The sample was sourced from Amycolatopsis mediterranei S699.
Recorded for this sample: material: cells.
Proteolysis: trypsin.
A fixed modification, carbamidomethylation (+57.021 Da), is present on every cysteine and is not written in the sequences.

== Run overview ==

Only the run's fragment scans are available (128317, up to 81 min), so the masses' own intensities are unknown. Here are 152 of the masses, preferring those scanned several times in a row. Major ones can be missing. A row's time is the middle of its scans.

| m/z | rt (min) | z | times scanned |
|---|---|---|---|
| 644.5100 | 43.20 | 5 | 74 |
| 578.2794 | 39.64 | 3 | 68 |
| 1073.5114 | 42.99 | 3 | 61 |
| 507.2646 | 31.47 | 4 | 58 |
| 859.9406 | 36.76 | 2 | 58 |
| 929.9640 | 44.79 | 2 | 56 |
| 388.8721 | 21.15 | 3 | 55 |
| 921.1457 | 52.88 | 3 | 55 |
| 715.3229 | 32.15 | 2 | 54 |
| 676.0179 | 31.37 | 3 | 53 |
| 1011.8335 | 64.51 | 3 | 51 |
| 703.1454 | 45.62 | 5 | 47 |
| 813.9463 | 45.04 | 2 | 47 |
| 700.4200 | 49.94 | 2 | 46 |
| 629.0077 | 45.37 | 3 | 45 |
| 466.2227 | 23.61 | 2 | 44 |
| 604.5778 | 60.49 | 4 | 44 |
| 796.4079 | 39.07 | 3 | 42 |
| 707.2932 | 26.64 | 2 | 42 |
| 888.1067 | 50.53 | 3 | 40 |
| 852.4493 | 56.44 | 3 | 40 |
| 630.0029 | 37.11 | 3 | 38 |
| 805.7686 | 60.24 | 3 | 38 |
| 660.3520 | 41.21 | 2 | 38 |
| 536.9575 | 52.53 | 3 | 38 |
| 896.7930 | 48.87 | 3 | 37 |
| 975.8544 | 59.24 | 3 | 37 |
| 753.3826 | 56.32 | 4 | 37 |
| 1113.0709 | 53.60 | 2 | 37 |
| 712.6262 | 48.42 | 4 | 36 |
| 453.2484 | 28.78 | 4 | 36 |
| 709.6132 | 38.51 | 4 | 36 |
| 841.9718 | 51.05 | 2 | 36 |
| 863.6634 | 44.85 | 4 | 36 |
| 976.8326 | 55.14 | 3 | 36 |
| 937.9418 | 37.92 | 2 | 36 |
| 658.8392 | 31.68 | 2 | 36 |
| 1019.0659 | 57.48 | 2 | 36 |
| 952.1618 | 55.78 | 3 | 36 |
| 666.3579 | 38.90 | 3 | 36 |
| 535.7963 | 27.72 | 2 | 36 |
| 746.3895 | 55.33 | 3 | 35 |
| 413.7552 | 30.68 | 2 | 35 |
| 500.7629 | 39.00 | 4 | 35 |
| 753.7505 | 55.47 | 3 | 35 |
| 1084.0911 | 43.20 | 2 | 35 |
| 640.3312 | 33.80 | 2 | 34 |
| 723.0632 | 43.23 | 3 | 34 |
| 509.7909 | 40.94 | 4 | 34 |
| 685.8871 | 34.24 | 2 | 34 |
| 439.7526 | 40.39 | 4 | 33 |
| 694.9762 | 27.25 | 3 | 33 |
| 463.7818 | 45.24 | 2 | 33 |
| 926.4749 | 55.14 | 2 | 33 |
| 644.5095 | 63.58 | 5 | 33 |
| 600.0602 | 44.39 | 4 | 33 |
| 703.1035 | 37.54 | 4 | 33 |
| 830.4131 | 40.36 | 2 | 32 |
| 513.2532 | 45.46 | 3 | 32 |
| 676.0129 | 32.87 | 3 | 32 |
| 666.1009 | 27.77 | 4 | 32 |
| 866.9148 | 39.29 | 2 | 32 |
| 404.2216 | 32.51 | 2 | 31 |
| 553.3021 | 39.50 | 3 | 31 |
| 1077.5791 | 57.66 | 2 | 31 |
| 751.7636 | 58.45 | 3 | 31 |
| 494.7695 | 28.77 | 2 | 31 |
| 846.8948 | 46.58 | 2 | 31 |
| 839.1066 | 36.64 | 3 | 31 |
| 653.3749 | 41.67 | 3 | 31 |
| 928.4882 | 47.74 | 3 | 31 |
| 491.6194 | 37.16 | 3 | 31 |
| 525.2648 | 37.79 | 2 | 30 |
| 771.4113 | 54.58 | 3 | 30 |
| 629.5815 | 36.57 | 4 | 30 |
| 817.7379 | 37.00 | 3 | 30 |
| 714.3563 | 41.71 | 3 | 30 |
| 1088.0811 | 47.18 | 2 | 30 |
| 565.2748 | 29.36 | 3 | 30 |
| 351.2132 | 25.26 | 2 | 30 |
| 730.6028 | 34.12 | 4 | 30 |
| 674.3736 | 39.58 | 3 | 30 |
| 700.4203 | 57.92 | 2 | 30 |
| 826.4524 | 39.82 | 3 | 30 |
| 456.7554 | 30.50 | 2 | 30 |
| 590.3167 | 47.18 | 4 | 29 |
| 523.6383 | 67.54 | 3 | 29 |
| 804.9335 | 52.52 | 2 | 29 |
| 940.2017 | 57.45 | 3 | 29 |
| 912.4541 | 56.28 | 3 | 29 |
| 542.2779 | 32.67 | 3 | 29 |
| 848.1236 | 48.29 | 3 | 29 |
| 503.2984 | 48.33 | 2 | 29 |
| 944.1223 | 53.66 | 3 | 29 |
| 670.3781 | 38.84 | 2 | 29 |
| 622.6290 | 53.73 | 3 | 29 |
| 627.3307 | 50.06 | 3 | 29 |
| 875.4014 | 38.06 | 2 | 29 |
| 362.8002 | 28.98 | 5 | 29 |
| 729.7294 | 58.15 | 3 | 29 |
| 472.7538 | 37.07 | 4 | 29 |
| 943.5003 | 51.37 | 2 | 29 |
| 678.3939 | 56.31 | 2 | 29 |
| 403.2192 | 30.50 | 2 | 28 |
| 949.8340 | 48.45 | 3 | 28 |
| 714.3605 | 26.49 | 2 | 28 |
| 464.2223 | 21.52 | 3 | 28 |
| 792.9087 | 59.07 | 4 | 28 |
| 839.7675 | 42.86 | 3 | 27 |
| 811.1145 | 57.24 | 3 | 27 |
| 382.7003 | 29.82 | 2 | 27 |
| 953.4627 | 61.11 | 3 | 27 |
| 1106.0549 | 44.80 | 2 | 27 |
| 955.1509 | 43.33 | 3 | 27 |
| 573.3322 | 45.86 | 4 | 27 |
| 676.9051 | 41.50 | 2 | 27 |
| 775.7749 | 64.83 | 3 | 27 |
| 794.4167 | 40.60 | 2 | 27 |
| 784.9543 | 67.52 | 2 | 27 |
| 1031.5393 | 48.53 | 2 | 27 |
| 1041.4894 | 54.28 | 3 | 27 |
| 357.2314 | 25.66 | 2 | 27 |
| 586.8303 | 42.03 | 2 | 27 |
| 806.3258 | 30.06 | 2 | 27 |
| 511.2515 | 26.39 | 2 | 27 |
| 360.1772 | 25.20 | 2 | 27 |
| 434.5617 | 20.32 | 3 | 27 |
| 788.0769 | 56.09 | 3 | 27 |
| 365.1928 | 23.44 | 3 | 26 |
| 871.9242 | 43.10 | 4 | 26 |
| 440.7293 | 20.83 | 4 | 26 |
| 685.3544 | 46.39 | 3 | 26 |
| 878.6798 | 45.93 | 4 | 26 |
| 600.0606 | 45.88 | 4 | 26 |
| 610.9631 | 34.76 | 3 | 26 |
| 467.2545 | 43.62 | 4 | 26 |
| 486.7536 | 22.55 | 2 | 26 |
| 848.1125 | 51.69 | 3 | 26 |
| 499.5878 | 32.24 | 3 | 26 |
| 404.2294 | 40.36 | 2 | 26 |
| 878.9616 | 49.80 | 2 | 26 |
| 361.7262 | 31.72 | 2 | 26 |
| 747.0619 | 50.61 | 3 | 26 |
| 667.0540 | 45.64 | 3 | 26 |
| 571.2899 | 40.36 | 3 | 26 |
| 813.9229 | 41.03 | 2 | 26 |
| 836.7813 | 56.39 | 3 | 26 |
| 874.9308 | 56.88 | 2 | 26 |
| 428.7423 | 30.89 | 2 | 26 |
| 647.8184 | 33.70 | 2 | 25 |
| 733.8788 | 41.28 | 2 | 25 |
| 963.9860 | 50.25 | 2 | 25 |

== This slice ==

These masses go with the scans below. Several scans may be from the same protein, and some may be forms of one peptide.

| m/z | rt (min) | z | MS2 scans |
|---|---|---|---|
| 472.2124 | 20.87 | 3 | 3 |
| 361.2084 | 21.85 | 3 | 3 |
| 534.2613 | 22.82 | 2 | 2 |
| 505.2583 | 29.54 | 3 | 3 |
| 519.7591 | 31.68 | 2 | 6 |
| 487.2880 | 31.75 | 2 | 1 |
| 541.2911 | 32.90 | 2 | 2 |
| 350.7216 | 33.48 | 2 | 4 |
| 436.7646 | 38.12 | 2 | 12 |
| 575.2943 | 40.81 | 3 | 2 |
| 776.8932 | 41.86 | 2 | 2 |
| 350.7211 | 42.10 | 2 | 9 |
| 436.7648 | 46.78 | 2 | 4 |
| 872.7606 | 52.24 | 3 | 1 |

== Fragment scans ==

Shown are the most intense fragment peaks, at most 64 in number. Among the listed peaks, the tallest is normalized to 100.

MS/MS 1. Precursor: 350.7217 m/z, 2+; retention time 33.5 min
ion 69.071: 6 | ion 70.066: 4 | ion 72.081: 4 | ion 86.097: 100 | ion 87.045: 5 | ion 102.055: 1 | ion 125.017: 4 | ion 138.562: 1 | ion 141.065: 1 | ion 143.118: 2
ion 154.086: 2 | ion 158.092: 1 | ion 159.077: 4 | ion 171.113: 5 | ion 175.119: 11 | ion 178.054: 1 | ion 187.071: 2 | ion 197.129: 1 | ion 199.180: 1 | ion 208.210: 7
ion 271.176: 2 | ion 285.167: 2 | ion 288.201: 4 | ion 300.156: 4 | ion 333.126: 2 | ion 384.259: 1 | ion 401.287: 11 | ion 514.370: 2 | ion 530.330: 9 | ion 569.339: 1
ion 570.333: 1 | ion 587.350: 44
Interpreted peaks: none
Sequence: unassigned

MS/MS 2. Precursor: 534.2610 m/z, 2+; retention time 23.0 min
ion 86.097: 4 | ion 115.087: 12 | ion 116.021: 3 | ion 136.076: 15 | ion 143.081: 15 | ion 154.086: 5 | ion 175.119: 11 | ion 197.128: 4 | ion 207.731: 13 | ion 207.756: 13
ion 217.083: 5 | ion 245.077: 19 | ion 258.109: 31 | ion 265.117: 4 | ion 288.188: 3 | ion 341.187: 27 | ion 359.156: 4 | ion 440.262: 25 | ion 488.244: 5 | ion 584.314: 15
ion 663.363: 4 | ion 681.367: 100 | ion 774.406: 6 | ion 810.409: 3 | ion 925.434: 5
Interpreted peaks:
175.12 → y1+ +R
440.26 → y4+ +PPA
584.31 → y6+ +GS
681.37 → y7+ +P
341.19 → y7++
810.41 → y8+ +E
925.43 → y9+ +D
143.08 → b2+ +AA
258.11 → b3+ +D
663.36 → y7-H2O+
115.09 → a2+
217.08 → int DE-CO
245.08 → int DE
Sequence: AADEPGSPPAR
Match confidence: high, 99%
Source protein: ROK family transcriptional regulator (RAM_15180, A0A9R0NVP1)

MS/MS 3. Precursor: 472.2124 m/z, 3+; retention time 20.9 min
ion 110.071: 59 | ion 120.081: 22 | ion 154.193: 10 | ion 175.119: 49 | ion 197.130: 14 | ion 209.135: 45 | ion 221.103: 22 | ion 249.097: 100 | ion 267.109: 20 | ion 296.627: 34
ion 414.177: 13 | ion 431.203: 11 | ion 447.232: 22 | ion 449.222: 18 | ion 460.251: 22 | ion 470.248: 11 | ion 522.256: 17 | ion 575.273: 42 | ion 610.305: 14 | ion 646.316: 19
Interpreted peaks: none
Sequence: no confident match

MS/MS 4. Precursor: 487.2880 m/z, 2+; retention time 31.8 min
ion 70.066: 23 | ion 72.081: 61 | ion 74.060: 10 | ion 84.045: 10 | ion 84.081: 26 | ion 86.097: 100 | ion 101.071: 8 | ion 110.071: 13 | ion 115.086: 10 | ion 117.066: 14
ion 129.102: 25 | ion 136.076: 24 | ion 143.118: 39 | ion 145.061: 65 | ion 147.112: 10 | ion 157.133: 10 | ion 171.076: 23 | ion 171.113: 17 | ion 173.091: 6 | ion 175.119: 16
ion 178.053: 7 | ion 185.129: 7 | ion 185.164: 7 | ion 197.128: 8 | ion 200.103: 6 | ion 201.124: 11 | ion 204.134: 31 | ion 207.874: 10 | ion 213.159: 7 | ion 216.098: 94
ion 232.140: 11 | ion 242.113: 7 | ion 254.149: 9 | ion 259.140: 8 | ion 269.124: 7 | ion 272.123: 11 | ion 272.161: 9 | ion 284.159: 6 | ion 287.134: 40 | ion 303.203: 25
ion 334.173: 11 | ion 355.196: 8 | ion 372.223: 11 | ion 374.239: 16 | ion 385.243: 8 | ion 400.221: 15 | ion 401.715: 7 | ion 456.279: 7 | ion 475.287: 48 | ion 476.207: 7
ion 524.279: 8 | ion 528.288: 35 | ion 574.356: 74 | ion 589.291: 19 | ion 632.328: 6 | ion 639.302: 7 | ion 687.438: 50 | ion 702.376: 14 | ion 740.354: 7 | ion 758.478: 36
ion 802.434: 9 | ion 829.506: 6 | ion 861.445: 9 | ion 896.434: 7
Interpreted peaks:
147.11 → y1+ +K
204.13 → y2+ +G
303.20 → y3+ +V
374.24 → y4+ +A
475.29 → y5+ +T
574.36 → y6+ +V
687.44 → y7+ +L
758.48 → y8+ +A
829.51 → y9+ +A
145.06 → b2+ +SG
216.10 → b3+ +A
287.13 → b4+ +A
400.22 → b5+ +L
129.10 → y1-H2O+
269.12 → b4-H2O+
117.07 → a2+
259.14 → a4+
372.22 → a5+
143.12 → int AV-CO
157.13 → int AL-CO
171.11 → int AV
173.09 → int TA
185.13 → int AL
185.16 → int LV-CO
200.10 → int GAA
201.12 → int VT
213.16 → int LV
254.15 → int VTA-H2O
272.16 → int VTA
385.24 → int ALVT
72.08 → imm(V)
74.06 → imm(T)
84.08 → imm(K-NH3)
86.10 → imm(L/I)
Sequence: SGAALVTAVGK
Match confidence: high, 99%
Source protein: ROK family transcriptional regulator (RAM_15180, A0A9R0NVP1)

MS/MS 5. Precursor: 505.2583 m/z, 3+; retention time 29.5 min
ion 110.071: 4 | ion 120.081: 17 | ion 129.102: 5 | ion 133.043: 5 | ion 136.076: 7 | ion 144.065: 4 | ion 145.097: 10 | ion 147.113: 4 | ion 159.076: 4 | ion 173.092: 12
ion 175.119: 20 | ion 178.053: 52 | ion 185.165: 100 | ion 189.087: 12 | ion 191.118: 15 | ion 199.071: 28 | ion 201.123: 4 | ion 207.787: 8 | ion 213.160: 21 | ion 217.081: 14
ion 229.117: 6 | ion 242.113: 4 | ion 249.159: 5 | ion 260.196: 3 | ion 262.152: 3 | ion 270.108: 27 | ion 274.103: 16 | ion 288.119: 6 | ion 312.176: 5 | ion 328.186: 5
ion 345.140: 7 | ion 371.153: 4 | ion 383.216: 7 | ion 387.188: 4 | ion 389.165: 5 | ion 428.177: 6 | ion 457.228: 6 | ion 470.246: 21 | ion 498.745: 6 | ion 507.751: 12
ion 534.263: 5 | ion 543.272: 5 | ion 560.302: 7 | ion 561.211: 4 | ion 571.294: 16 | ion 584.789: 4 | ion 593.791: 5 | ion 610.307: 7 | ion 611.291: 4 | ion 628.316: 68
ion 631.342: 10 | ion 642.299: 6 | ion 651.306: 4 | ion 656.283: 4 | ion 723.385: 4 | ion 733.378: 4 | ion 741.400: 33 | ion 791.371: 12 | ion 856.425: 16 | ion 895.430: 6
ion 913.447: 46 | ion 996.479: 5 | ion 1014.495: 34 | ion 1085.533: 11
Interpreted peaks:
175.12 → y1+ +R
312.18 → y2+ +H
383.22 → y3+ +A
470.25 → y4+ +S
571.29 → y5+ +T
628.32 → y6+ +G
741.40 → y7+ +L
856.43 → y8+ +D
913.45 → y9+ +G
457.23 → y9++
1014.50 → y10+ +T
507.75 → y10++
1085.53 → y11+ +A
543.27 → y11++
593.79 → y12++ +T
651.31 → y13++ +D
213.16 → b2+ +VI
328.19 → b3+ +D
610.31 → y6-H2O+
611.29 → y6-NH3+
723.39 → y7-H2O+
895.43 → y9-H2O+
996.48 → y10-H2O+
498.75 → y10-H2O++
534.26 → y11-H2O++
584.79 → y12-H2O++
642.30 → y13-H2O++
185.17 → a2+
145.10 → int TA-CO
159.08 → int TG
173.09 → int TA
189.09 → int TS
199.07 → int DT-H2O
201.12 → int ID-CO
217.08 → int DT
229.12 → int ID
270.11 → int DTA-H2O
274.10 → int TGD
288.12 → int DTA
345.14 → int ATGD
387.19 → int TGDL
389.17 → int DTAT
110.07 → imm(H)
Sequence: VIDTATGDLGTSAHR
Match confidence: high, 99%
Source protein: Serine--tRNA ligase (RAM_00980, A0A9R0NQE6)

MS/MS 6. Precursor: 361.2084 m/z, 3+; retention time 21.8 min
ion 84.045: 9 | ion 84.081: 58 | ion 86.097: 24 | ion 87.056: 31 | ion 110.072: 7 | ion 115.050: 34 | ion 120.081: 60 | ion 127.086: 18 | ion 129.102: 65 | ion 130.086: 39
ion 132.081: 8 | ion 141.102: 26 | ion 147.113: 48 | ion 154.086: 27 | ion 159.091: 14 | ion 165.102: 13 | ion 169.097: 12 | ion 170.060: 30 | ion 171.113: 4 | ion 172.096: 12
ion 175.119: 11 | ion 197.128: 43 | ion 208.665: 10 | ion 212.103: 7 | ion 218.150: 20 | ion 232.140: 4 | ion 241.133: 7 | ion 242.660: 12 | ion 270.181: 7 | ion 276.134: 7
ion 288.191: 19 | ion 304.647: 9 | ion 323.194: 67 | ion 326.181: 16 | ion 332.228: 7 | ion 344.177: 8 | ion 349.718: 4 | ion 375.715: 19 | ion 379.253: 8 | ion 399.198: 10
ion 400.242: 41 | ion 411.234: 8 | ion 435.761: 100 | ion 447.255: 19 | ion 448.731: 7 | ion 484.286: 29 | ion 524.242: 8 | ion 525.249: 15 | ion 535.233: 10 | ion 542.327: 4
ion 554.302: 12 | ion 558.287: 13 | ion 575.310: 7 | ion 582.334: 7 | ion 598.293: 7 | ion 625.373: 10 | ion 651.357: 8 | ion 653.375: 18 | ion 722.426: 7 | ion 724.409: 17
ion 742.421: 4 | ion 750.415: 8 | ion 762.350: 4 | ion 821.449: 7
Interpreted peaks:
147.11 → y1+ +K
218.15 → y2+ +A
542.33 → y5+ +PQV
349.72 → y6++ +R
400.24 → y7++ +T
435.76 → y8++ +A
484.29 → y9++ +P
323.19 → y9+++
115.05 → b2+ +GG
212.10 → b3+ +P
129.10 → y1-H2O+
130.09 → y1-NH3+
87.06 → a2+
651.36 → int PATRPQ
84.05 → imm(Q-NH3)
84.08 → imm(K-NH3)
Sequence: GGPATRPQVAK
Match confidence: high, 99%
Source protein: ROK family transcriptional regulator (RAM_15180, A0A9R0NVP1)

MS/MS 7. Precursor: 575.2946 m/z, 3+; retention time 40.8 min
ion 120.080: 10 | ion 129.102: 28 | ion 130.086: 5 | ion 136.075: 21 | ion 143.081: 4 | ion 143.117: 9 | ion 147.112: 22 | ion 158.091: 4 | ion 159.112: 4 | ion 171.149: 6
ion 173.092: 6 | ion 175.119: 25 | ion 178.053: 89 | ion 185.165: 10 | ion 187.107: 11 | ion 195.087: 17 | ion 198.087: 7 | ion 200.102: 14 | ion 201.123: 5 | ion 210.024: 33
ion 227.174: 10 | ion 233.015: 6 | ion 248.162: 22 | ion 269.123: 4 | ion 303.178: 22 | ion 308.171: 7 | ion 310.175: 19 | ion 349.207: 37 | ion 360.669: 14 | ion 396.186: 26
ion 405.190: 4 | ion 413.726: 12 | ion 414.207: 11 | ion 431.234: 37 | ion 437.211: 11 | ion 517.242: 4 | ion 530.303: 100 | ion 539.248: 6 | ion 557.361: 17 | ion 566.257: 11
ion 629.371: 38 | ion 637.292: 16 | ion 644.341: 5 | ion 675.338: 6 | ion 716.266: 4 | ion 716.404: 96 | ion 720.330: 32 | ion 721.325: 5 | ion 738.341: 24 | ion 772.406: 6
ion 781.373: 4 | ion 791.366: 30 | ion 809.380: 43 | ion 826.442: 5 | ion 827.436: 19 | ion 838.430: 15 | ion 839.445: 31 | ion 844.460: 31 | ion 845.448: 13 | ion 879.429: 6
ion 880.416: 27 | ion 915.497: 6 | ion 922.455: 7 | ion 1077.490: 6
Interpreted peaks:
175.12 → y1+ +R
303.18 → y3+ +GA
431.23 → y4+ +Q
530.30 → y5+ +V
629.37 → y6+ +V
716.40 → y7+ +S
844.46 → y8+ +Q
915.50 → y9+ +A
644.34 → y13++
195.09 → b2+ +GH
308.17 → b3+ +L
437.21 → b4+ +E
566.26 → b5+ +E
637.29 → b6+ +A
738.34 → b7+ +T
809.38 → b8+ +A
405.19 → b8++
880.42 → b9+ +A
158.09 → y1-NH3+
414.21 → y4-NH3+
826.44 → y8-H2O+
827.44 → y8-NH3+
413.73 → y8-H2O++
720.33 → b7-H2O+
360.67 → b7-H2O++
791.37 → b8-H2O+
396.19 → b8-H2O++
1077.49 → b11-H2O+
539.25 → b11-H2O++
143.08 → int AA
159.11 → int SV-CO
173.09 → int AT
187.11 → int SV
200.10 → int AQ
Sequence: GHLEEATAAQSVVQGAR
Match confidence: high, 99%
Source protein: ROK family transcriptional regulator (RAM_15180, A0A9R0NVP1)

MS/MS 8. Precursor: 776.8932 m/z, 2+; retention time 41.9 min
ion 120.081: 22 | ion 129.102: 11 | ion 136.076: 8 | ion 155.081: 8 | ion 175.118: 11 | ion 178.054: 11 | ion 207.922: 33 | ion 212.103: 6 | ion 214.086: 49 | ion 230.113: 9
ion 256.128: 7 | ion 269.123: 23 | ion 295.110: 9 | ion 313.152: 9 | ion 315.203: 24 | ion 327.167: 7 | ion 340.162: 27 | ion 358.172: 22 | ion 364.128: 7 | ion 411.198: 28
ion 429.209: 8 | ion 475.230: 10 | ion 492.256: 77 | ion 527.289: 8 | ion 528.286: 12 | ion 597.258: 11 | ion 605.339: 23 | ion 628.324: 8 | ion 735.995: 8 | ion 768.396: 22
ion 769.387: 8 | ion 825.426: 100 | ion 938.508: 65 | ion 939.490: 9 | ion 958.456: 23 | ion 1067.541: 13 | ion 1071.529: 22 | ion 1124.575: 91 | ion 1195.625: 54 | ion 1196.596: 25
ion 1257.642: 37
Interpreted peaks:
175.12 → y1+ +R
492.26 → y4+ +PYG
605.34 → y5+ +L
768.40 → y6+ +Y
825.43 → y7+ +G
938.51 → y8+ +I
1067.54 → y9+ +E
1124.58 → y10+ +G
1195.63 → y11+ +A
230.11 → b3+ +GAT
358.17 → b5+ +GA
429.21 → b6+ +A
475.23 → y4-NH3+
212.10 → b3-H2O+
269.12 → b4-H2O+
340.16 → b5-H2O+
411.20 → b6-H2O+
597.26 → b8-H2O+
136.08 → imm(Y)
Sequence: GATGAAGEIGYLPYGR
Match confidence: high, 99%
Source protein: ROK family transcriptional regulator (RAM_15180, A0A9R0NVP1)

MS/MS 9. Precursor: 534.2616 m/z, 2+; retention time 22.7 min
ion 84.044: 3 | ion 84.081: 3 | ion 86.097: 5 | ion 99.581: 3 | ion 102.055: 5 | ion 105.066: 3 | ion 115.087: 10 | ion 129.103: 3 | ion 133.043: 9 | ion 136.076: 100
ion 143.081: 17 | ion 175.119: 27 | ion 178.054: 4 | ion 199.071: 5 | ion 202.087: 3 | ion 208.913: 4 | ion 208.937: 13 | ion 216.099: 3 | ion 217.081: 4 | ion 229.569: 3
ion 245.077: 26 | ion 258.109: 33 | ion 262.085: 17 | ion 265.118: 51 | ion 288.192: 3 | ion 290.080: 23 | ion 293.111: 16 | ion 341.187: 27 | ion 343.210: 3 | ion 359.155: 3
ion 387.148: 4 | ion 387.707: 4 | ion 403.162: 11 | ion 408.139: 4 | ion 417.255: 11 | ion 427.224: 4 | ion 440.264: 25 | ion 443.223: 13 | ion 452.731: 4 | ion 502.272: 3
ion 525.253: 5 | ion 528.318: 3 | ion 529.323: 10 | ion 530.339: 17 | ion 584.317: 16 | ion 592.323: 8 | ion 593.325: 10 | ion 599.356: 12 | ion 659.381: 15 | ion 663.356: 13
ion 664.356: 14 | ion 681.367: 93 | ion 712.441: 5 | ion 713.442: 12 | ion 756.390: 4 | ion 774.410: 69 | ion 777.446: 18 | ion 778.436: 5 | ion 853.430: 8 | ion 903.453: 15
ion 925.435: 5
The same precursor as scan 2 and at about the same time. Shared peaks include that scan's b2+, b3+, y1+, y4+, y6+, y7+, y7++ and y9+.
Interpreted peaks:
175.12 → y1+ +R
343.21 → y3+ +PA
440.26 → y4+ +P
584.32 → y6+ +GS
681.37 → y7+ +P
341.19 → y7++
925.44 → y9+ +DE
143.08 → b2+ +AA
258.11 → b3+ +D
387.15 → b4+ +E
663.36 → y7-H2O+
115.09 → a2+
359.16 → a4+
525.25 → parent-H2O++
84.04 → imm(E-H2O)
102.06 → imm(E)
Sequence: AADEPGSPPAR
Match confidence: high, 99%
Source protein: ROK family transcriptional regulator (RAM_15180, A0A9R0NVP1)
Further peaks fit a co-eluting peptide: YEDEINKR (2+, m/z 533.76): b2+ 293.11, b3+ 408.14, y3+ 417.26, y4+ 530.34, y5+ 659.38, y6+ 774.41, y7+ 903.45

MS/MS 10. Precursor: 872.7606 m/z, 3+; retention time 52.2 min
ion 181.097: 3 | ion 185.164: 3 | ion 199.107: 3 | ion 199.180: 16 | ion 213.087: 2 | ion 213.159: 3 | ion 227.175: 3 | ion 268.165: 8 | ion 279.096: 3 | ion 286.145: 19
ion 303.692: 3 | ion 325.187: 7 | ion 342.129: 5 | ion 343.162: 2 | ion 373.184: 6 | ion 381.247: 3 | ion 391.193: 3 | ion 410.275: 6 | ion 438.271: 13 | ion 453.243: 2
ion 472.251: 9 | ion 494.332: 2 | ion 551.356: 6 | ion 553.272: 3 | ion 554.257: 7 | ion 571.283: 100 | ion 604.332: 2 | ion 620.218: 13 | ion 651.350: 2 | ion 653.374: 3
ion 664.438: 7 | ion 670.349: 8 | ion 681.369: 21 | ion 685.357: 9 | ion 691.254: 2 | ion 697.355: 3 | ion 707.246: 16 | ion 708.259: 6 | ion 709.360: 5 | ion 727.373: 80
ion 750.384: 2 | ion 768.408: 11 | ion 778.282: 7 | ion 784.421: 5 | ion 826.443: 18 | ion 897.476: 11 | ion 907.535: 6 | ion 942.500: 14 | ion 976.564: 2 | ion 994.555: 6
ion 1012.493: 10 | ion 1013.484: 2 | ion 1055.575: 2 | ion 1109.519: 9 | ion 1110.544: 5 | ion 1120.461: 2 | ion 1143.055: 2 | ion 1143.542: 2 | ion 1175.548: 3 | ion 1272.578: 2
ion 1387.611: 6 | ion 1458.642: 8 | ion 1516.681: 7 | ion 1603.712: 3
Interpreted peaks: none
Sequence: no peptide assigned

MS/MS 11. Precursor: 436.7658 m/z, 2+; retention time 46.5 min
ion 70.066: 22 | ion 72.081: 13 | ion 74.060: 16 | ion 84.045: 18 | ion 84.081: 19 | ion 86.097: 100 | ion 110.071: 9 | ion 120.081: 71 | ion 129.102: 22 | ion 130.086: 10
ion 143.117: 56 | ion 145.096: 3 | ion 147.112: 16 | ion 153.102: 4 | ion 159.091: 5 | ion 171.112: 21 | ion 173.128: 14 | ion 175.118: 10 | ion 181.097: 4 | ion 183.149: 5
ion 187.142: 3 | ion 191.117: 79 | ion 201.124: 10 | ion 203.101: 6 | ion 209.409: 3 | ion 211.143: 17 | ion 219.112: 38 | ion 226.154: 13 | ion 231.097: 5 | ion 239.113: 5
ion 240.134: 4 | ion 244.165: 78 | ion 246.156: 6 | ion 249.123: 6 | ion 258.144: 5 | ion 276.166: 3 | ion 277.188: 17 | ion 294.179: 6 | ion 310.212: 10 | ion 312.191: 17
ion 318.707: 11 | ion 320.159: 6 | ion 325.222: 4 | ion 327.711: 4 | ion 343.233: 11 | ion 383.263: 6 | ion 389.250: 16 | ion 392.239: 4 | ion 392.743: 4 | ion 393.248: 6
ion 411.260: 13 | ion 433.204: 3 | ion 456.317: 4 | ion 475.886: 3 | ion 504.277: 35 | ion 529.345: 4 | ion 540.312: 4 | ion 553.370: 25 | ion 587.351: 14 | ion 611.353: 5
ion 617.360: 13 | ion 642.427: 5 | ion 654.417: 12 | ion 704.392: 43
Interpreted peaks:
147.11 → y1+ +K
244.17 → y2+ +P
343.23 → y3+ +V
456.32 → y4+ +L
553.37 → y5+ +P
277.19 → y5++
654.42 → y6+ +T
327.71 → y6++
219.11 → b2+ +AF
320.16 → b3+ +T
129.10 → y1-H2O+
130.09 → y1-NH3+
226.15 → y2-H2O+
325.22 → y3-H2O+
318.71 → y6-H2O++
392.24 → y7-H2O++
611.35 → b6-H2O+
191.12 → a2+
183.15 → int PL-CO
211.14 → int PL
249.12 → int FT
294.18 → int TPL-H2O
310.21 → int PLV
312.19 → int TPL
411.26 → int TPLV
70.07 → imm(P)
72.08 → imm(V)
74.06 → imm(T)
84.08 → imm(K-NH3)
86.10 → imm(L/I)
120.08 → imm(F)
Sequence: AFTPLVPK
Match confidence: high, 99%
Source protein: ROK family transcriptional regulator (RAM_15180, A0A9R0NVP1)
Further peaks fit a co-eluting peptide: GLSLDITR (2+, m/z 437.75): b2+ 171.11, y1+ 175.12, b3+ 258.14, y2+ 276.17, y3+ 389.25, y4+ 504.28, y5+ 617.36, y6+ 704.39

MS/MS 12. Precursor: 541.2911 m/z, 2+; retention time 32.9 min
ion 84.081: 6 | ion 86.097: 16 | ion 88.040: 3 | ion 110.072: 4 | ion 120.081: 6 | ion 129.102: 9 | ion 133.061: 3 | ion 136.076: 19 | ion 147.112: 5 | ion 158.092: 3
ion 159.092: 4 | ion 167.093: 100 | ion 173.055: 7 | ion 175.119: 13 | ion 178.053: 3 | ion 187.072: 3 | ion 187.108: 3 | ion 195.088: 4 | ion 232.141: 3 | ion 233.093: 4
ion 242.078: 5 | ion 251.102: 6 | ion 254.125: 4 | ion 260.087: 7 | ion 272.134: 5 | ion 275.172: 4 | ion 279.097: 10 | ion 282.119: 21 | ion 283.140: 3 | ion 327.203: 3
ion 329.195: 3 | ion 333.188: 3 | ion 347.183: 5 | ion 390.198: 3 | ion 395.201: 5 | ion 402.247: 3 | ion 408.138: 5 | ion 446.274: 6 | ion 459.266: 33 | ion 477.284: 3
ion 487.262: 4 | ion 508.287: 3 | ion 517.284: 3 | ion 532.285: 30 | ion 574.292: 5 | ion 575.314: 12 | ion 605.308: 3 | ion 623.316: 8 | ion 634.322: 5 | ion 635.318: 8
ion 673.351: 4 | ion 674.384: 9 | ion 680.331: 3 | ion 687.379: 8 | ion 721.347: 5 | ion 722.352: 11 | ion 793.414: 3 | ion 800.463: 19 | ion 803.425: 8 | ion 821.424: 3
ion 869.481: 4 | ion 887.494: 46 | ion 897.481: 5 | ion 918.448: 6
Interpreted peaks: none
Sequence: no reliable match
A peptide near this m/z would explain some peaks: DGSVSPFDAGK (2+, m/z 540.25): y1+ 147.11, b2+ 173.06, b3+ 260.09, y3+ 275.17, y4+ 390.20, y6+ 634.32, y7+ 721.35

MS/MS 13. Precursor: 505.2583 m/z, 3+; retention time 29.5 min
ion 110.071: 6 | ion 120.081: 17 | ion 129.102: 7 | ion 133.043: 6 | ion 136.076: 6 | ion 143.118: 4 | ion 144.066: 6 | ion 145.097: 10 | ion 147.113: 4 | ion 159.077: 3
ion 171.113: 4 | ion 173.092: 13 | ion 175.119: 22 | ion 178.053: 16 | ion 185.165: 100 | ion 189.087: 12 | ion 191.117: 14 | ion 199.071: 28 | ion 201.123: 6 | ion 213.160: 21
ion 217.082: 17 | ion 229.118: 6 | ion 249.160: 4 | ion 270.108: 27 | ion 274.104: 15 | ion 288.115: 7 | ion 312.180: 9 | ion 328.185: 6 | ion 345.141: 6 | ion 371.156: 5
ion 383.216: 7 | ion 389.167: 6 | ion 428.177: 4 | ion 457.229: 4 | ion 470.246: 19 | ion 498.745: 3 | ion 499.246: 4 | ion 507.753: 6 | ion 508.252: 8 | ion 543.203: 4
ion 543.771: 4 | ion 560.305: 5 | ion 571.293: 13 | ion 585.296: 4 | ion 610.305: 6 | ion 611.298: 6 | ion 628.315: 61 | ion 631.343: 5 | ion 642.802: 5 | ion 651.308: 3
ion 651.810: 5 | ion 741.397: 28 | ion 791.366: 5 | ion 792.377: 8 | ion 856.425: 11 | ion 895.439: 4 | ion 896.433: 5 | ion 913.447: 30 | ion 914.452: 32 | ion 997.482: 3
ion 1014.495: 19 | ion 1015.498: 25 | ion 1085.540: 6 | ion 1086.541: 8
The same precursor as scan 5 and at about the same time. The peaks in common include that scan's y7+, y8+, y9+, y9++, y10+, y10++, y11+ and y13++.
Interpreted peaks:
175.12 → y1+ +R
312.18 → y2+ +H
383.22 → y3+ +A
470.25 → y4+ +S
571.29 → y5+ +T
628.32 → y6+ +G
741.40 → y7+ +L
856.43 → y8+ +D
913.45 → y9+ +G
457.23 → y9++
1014.50 → y10+ +T
507.75 → y10++
1085.54 → y11+ +A
651.31 → y13++ +DT
213.16 → b2+ +VI
328.19 → b3+ +D
610.31 → y6-H2O+
895.44 → y9-H2O+
498.75 → y10-H2O++
185.17 → a2+
143.12 → int LG-CO
145.10 → int TA-CO
159.08 → int TG
171.11 → int LG
173.09 → int TA
189.09 → int TS
199.07 → int DT-H2O
201.12 → int ID-CO
217.08 → int DT
229.12 → int ID
274.10 → int TGD
345.14 → int ATGD
389.17 → int DTAT
110.07 → imm(H)
499.25 → y10-H2O++ isotope
651.81 → y13++ isotope
914.45 → y9+ isotope
Sequence: VIDTATGDLGTSAHR
Match confidence: high, 99%
Source protein: Serine--tRNA ligase (RAM_00980, A0A9R0NQE6)

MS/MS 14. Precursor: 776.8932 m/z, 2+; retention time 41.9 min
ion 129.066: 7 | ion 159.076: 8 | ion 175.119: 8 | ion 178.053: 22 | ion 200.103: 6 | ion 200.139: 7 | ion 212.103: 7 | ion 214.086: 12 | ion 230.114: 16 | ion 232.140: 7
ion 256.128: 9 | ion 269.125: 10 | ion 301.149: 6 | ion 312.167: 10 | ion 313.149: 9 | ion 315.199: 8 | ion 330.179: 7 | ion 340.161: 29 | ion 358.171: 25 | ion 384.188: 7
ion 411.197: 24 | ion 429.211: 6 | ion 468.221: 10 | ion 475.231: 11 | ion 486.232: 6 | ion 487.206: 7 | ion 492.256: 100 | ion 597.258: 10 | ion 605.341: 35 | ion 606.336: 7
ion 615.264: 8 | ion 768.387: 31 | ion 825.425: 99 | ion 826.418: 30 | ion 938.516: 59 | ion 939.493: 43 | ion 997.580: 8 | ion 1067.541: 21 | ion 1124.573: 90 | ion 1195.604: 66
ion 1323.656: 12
The same precursor as scan 8 and at about the same time. Shared peaks include that scan's y1+, y4+, y5+, y7+, y8+, y9+, y10+ and y11+.
Interpreted peaks:
175.12 → y1+ +R
232.14 → y2+ +G
492.26 → y4+ +PY
605.34 → y5+ +L
825.43 → y7+ +GY
938.52 → y8+ +I
1067.54 → y9+ +E
1124.57 → y10+ +G
1195.60 → y11+ +A
1323.66 → y13+ +GA
129.07 → b2+ +GA
230.11 → b3+ +T
358.17 → b5+ +GA
429.21 → b6+ +A
486.23 → b7+ +G
615.26 → b8+ +E
475.23 → y4-NH3+
212.10 → b3-H2O+
269.13 → b4-H2O+
340.16 → b5-H2O+
411.20 → b6-H2O+
468.22 → b7-H2O+
597.26 → b8-H2O+
330.18 → a5+
768.39 → parent-NH3++
159.08 → int TG
200.10 → int GAA
301.15 → int ATGA
Sequence: GATGAAGEIGYLPYGR
Match confidence: high, 99%
Source protein: ROK family transcriptional regulator (RAM_15180, A0A9R0NVP1)

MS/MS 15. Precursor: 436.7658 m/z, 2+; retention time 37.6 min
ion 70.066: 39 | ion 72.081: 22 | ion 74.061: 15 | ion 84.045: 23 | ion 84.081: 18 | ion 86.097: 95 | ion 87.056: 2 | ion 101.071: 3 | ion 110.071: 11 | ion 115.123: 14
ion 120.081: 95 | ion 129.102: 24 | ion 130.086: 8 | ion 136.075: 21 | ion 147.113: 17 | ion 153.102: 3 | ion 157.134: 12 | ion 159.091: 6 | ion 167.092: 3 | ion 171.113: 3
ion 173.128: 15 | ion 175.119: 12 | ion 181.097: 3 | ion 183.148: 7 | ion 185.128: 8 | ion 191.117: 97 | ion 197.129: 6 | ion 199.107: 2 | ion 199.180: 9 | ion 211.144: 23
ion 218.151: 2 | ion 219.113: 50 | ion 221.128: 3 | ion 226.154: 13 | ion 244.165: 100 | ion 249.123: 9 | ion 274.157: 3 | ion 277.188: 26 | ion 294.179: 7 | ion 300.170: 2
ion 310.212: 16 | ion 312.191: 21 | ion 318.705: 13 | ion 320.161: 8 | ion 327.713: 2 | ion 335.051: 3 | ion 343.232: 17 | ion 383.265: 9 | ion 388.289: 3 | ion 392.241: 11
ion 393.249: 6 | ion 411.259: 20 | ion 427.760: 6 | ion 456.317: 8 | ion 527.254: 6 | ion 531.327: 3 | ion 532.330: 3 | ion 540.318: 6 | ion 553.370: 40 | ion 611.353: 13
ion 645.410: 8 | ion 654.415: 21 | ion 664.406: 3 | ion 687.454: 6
Same precursor as scan 11, but 9 min earlier. Recurring here: scan 11's y1+, y2+, y3+, y4+, y5+, y5++, y6+ and y6++.
Interpreted peaks:
147.11 → y1+ +K
244.17 → y2+ +P
343.23 → y3+ +V
456.32 → y4+ +L
553.37 → y5+ +P
277.19 → y5++
654.42 → y6+ +T
327.71 → y6++
219.11 → b2+ +AF
320.16 → b3+ +T
129.10 → y1-H2O+
130.09 → y1-NH3+
226.15 → y2-H2O+
318.71 → y6-H2O++
392.24 → y7-H2O++
611.35 → b6-H2O+
191.12 → a2+
427.76 → parent-H2O++
171.11 → int TP-CO
181.10 → int TP-H2O
183.15 → int PL-CO
197.13 → int VP
199.11 → int TP
211.14 → int PL
221.13 → int FT-CO
249.12 → int FT
294.18 → int TPL-H2O
310.21 → int PLV
312.19 → int TPL
411.26 → int TPLV
70.07 → imm(P)
72.08 → imm(V)
74.06 → imm(T)
84.08 → imm(K-NH3)
86.10 → imm(L/I)
120.08 → imm(F)
Sequence: AFTPLVPK
Match confidence: high, 99%
Source protein: ROK family transcriptional regulator (RAM_15180, A0A9R0NVP1)

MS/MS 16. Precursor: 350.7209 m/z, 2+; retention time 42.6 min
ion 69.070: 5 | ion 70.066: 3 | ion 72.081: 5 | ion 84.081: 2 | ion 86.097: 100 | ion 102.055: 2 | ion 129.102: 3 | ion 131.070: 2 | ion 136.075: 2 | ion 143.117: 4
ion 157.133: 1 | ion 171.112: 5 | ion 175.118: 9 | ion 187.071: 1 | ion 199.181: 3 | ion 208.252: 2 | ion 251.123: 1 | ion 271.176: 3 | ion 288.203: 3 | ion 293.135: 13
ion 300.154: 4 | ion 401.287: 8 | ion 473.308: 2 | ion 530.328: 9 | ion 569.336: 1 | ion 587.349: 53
Interpreted peaks: none
Sequence: unassigned

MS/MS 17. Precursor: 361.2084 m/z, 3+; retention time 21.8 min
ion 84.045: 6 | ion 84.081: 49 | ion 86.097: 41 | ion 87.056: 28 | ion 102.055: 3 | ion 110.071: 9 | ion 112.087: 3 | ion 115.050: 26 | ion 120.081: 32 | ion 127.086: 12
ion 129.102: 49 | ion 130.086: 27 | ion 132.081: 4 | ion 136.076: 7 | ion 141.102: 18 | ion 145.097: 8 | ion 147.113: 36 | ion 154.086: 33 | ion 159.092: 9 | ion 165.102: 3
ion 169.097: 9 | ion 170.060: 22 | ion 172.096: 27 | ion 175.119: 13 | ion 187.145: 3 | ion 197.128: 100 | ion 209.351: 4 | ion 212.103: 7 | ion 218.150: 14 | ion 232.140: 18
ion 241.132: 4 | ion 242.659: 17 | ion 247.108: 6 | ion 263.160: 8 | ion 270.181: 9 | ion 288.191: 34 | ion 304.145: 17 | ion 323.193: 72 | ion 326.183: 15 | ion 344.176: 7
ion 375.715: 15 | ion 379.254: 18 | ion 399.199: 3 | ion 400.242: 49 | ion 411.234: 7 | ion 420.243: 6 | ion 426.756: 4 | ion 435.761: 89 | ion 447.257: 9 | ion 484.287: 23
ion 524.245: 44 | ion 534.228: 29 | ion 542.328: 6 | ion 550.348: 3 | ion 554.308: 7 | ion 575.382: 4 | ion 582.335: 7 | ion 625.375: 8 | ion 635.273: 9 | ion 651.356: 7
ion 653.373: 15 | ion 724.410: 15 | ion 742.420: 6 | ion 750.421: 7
Same precursor as scan 6 and at about the same time. The peaks in common include that scan's b3+, y1+, y2+, y5+, y7++, y8++, y9++ and y9+++.
Interpreted peaks:
147.11 → y1+ +K
218.15 → y2+ +A
542.33 → y5+ +PQV
400.24 → y7++ +TR
435.76 → y8++ +A
484.29 → y9++ +P
323.19 → y9+++
115.05 → b2+ +GG
212.10 → b3+ +P
129.10 → y1-H2O+
130.09 → y1-NH3+
426.76 → y8-H2O++
87.06 → a2+
651.36 → int PATRPQ
84.05 → imm(Q-NH3)
84.08 → imm(K-NH3)
112.09 → imm(R-NH3)
Sequence: GGPATRPQVAK
Match confidence: high, 99%
Source protein: ROK family transcriptional regulator (RAM_15180, A0A9R0NVP1)

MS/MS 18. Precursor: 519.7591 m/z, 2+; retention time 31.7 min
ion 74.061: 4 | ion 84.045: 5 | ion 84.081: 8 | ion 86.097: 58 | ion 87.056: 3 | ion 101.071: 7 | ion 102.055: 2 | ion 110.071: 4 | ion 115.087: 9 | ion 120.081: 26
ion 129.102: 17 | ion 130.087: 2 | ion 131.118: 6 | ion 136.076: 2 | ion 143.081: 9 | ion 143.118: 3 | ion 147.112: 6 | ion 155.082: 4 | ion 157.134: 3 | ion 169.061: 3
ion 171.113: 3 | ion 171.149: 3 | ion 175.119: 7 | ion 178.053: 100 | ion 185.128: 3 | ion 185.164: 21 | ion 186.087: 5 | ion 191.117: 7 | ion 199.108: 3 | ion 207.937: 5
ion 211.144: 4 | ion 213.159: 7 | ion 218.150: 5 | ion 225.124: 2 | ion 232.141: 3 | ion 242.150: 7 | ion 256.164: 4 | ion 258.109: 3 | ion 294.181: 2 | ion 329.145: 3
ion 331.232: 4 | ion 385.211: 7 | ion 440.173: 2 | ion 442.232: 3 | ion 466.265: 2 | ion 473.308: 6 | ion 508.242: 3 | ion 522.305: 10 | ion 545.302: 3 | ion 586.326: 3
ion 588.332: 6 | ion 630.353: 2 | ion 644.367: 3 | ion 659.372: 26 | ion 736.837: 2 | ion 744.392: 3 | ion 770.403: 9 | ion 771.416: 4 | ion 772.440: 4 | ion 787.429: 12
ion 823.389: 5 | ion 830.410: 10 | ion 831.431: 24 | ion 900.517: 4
Interpreted peaks: none
Sequence: no reliable match

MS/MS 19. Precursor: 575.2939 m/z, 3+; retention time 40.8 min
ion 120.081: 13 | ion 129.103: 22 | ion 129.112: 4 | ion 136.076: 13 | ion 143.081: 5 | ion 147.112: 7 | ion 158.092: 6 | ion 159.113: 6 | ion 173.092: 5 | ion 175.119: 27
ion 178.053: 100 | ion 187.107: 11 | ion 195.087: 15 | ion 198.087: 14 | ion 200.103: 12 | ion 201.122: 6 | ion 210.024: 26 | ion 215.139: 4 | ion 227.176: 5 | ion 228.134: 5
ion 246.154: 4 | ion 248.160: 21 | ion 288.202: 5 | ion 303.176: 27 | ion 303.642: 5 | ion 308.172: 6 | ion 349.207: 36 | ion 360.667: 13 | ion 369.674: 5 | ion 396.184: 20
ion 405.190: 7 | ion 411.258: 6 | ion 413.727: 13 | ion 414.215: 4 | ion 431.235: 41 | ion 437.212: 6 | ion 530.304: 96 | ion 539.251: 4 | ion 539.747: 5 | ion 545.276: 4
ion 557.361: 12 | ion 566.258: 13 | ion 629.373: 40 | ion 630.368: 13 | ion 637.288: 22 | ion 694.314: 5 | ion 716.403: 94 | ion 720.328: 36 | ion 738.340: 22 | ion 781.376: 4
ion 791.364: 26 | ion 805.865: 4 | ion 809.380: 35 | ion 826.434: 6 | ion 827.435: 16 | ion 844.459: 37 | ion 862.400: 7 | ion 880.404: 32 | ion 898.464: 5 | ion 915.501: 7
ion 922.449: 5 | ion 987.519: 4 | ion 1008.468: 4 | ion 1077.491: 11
Same precursor as scan 7 and at about the same time. Recurring here: scan 7's y1+, y3+, y4+, y5+, y6+, y7+, y8+ and y9+.
Interpreted peaks:
175.12 → y1+ +R
246.15 → y2+ +A
303.18 → y3+ +G
431.24 → y4+ +Q
530.30 → y5+ +V
629.37 → y6+ +V
716.40 → y7+ +S
844.46 → y8+ +Q
915.50 → y9+ +A
195.09 → b2+ +GH
308.17 → b3+ +L
437.21 → b4+ +E
566.26 → b5+ +E
637.29 → b6+ +A
738.34 → b7+ +T
369.67 → b7++
809.38 → b8+ +A
405.19 → b8++
880.40 → b9+ +A
1008.47 → b10+ +Q
158.09 → y1-NH3+
414.22 → y4-NH3+
827.44 → y8-NH3+
413.73 → y8-H2O++
898.46 → y9-NH3+
720.33 → b7-H2O+
360.67 → b7-H2O++
791.36 → b8-H2O+
396.18 → b8-H2O++
862.40 → b9-H2O+
1077.49 → b11-H2O+
539.25 → b11-H2O++
539.75 → b11-NH3++
143.08 → int AA
159.11 → int SV-CO
173.09 → int AT
187.11 → int SV
200.10 → int AQ
228.13 → int VQ
129.11 → imm(R)
Sequence: GHLEEATAAQSVVQGAR
Match confidence: high, 99%
Source protein: ROK family transcriptional regulator (RAM_15180, A0A9R0NVP1)

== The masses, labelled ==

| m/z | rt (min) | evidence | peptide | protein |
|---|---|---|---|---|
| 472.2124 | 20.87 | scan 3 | unknown | - |
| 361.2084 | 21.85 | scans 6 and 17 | GGPATRPQVAK | ROK family transcriptional regulator (A0A9R0NVP1) |
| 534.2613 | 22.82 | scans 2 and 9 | AADEPGSPPAR | ROK family transcriptional regulator (A0A9R0NVP1) |
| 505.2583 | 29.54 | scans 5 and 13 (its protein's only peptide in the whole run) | VIDTATGDLGTSAHR | Serine--tRNA ligase (A0A9R0NQE6) (rests on one peptide) |
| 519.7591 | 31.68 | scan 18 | unknown | - |
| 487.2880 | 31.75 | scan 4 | SGAALVTAVGK | ROK family transcriptional regulator (A0A9R0NVP1) |
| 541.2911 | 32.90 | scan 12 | unknown | - |
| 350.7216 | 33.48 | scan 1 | unknown | - |
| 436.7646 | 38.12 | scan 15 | AFTPLVPK | ROK family transcriptional regulator (A0A9R0NVP1) |
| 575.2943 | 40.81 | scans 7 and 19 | GHLEEATAAQSVVQGAR | ROK family transcriptional regulator (A0A9R0NVP1) |
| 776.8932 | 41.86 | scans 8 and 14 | GATGAAGEIGYLPYGR | ROK family transcriptional regulator (A0A9R0NVP1) |
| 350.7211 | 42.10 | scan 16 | unknown | - |
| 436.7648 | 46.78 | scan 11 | AFTPLVPK | ROK family transcriptional regulator (A0A9R0NVP1) |
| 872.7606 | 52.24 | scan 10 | unknown | - |

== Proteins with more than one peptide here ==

- Scans 2, 4, 6, 7, 8, 9, 11, 14, 15, 17 and 19: 6 peptides of ROK family transcriptional regulator (RAM_15180, A0A9R0NVP1). These scans cover residues 30-40, 121-131, 238-253, 256-283 and 357-364 of its 399 residues.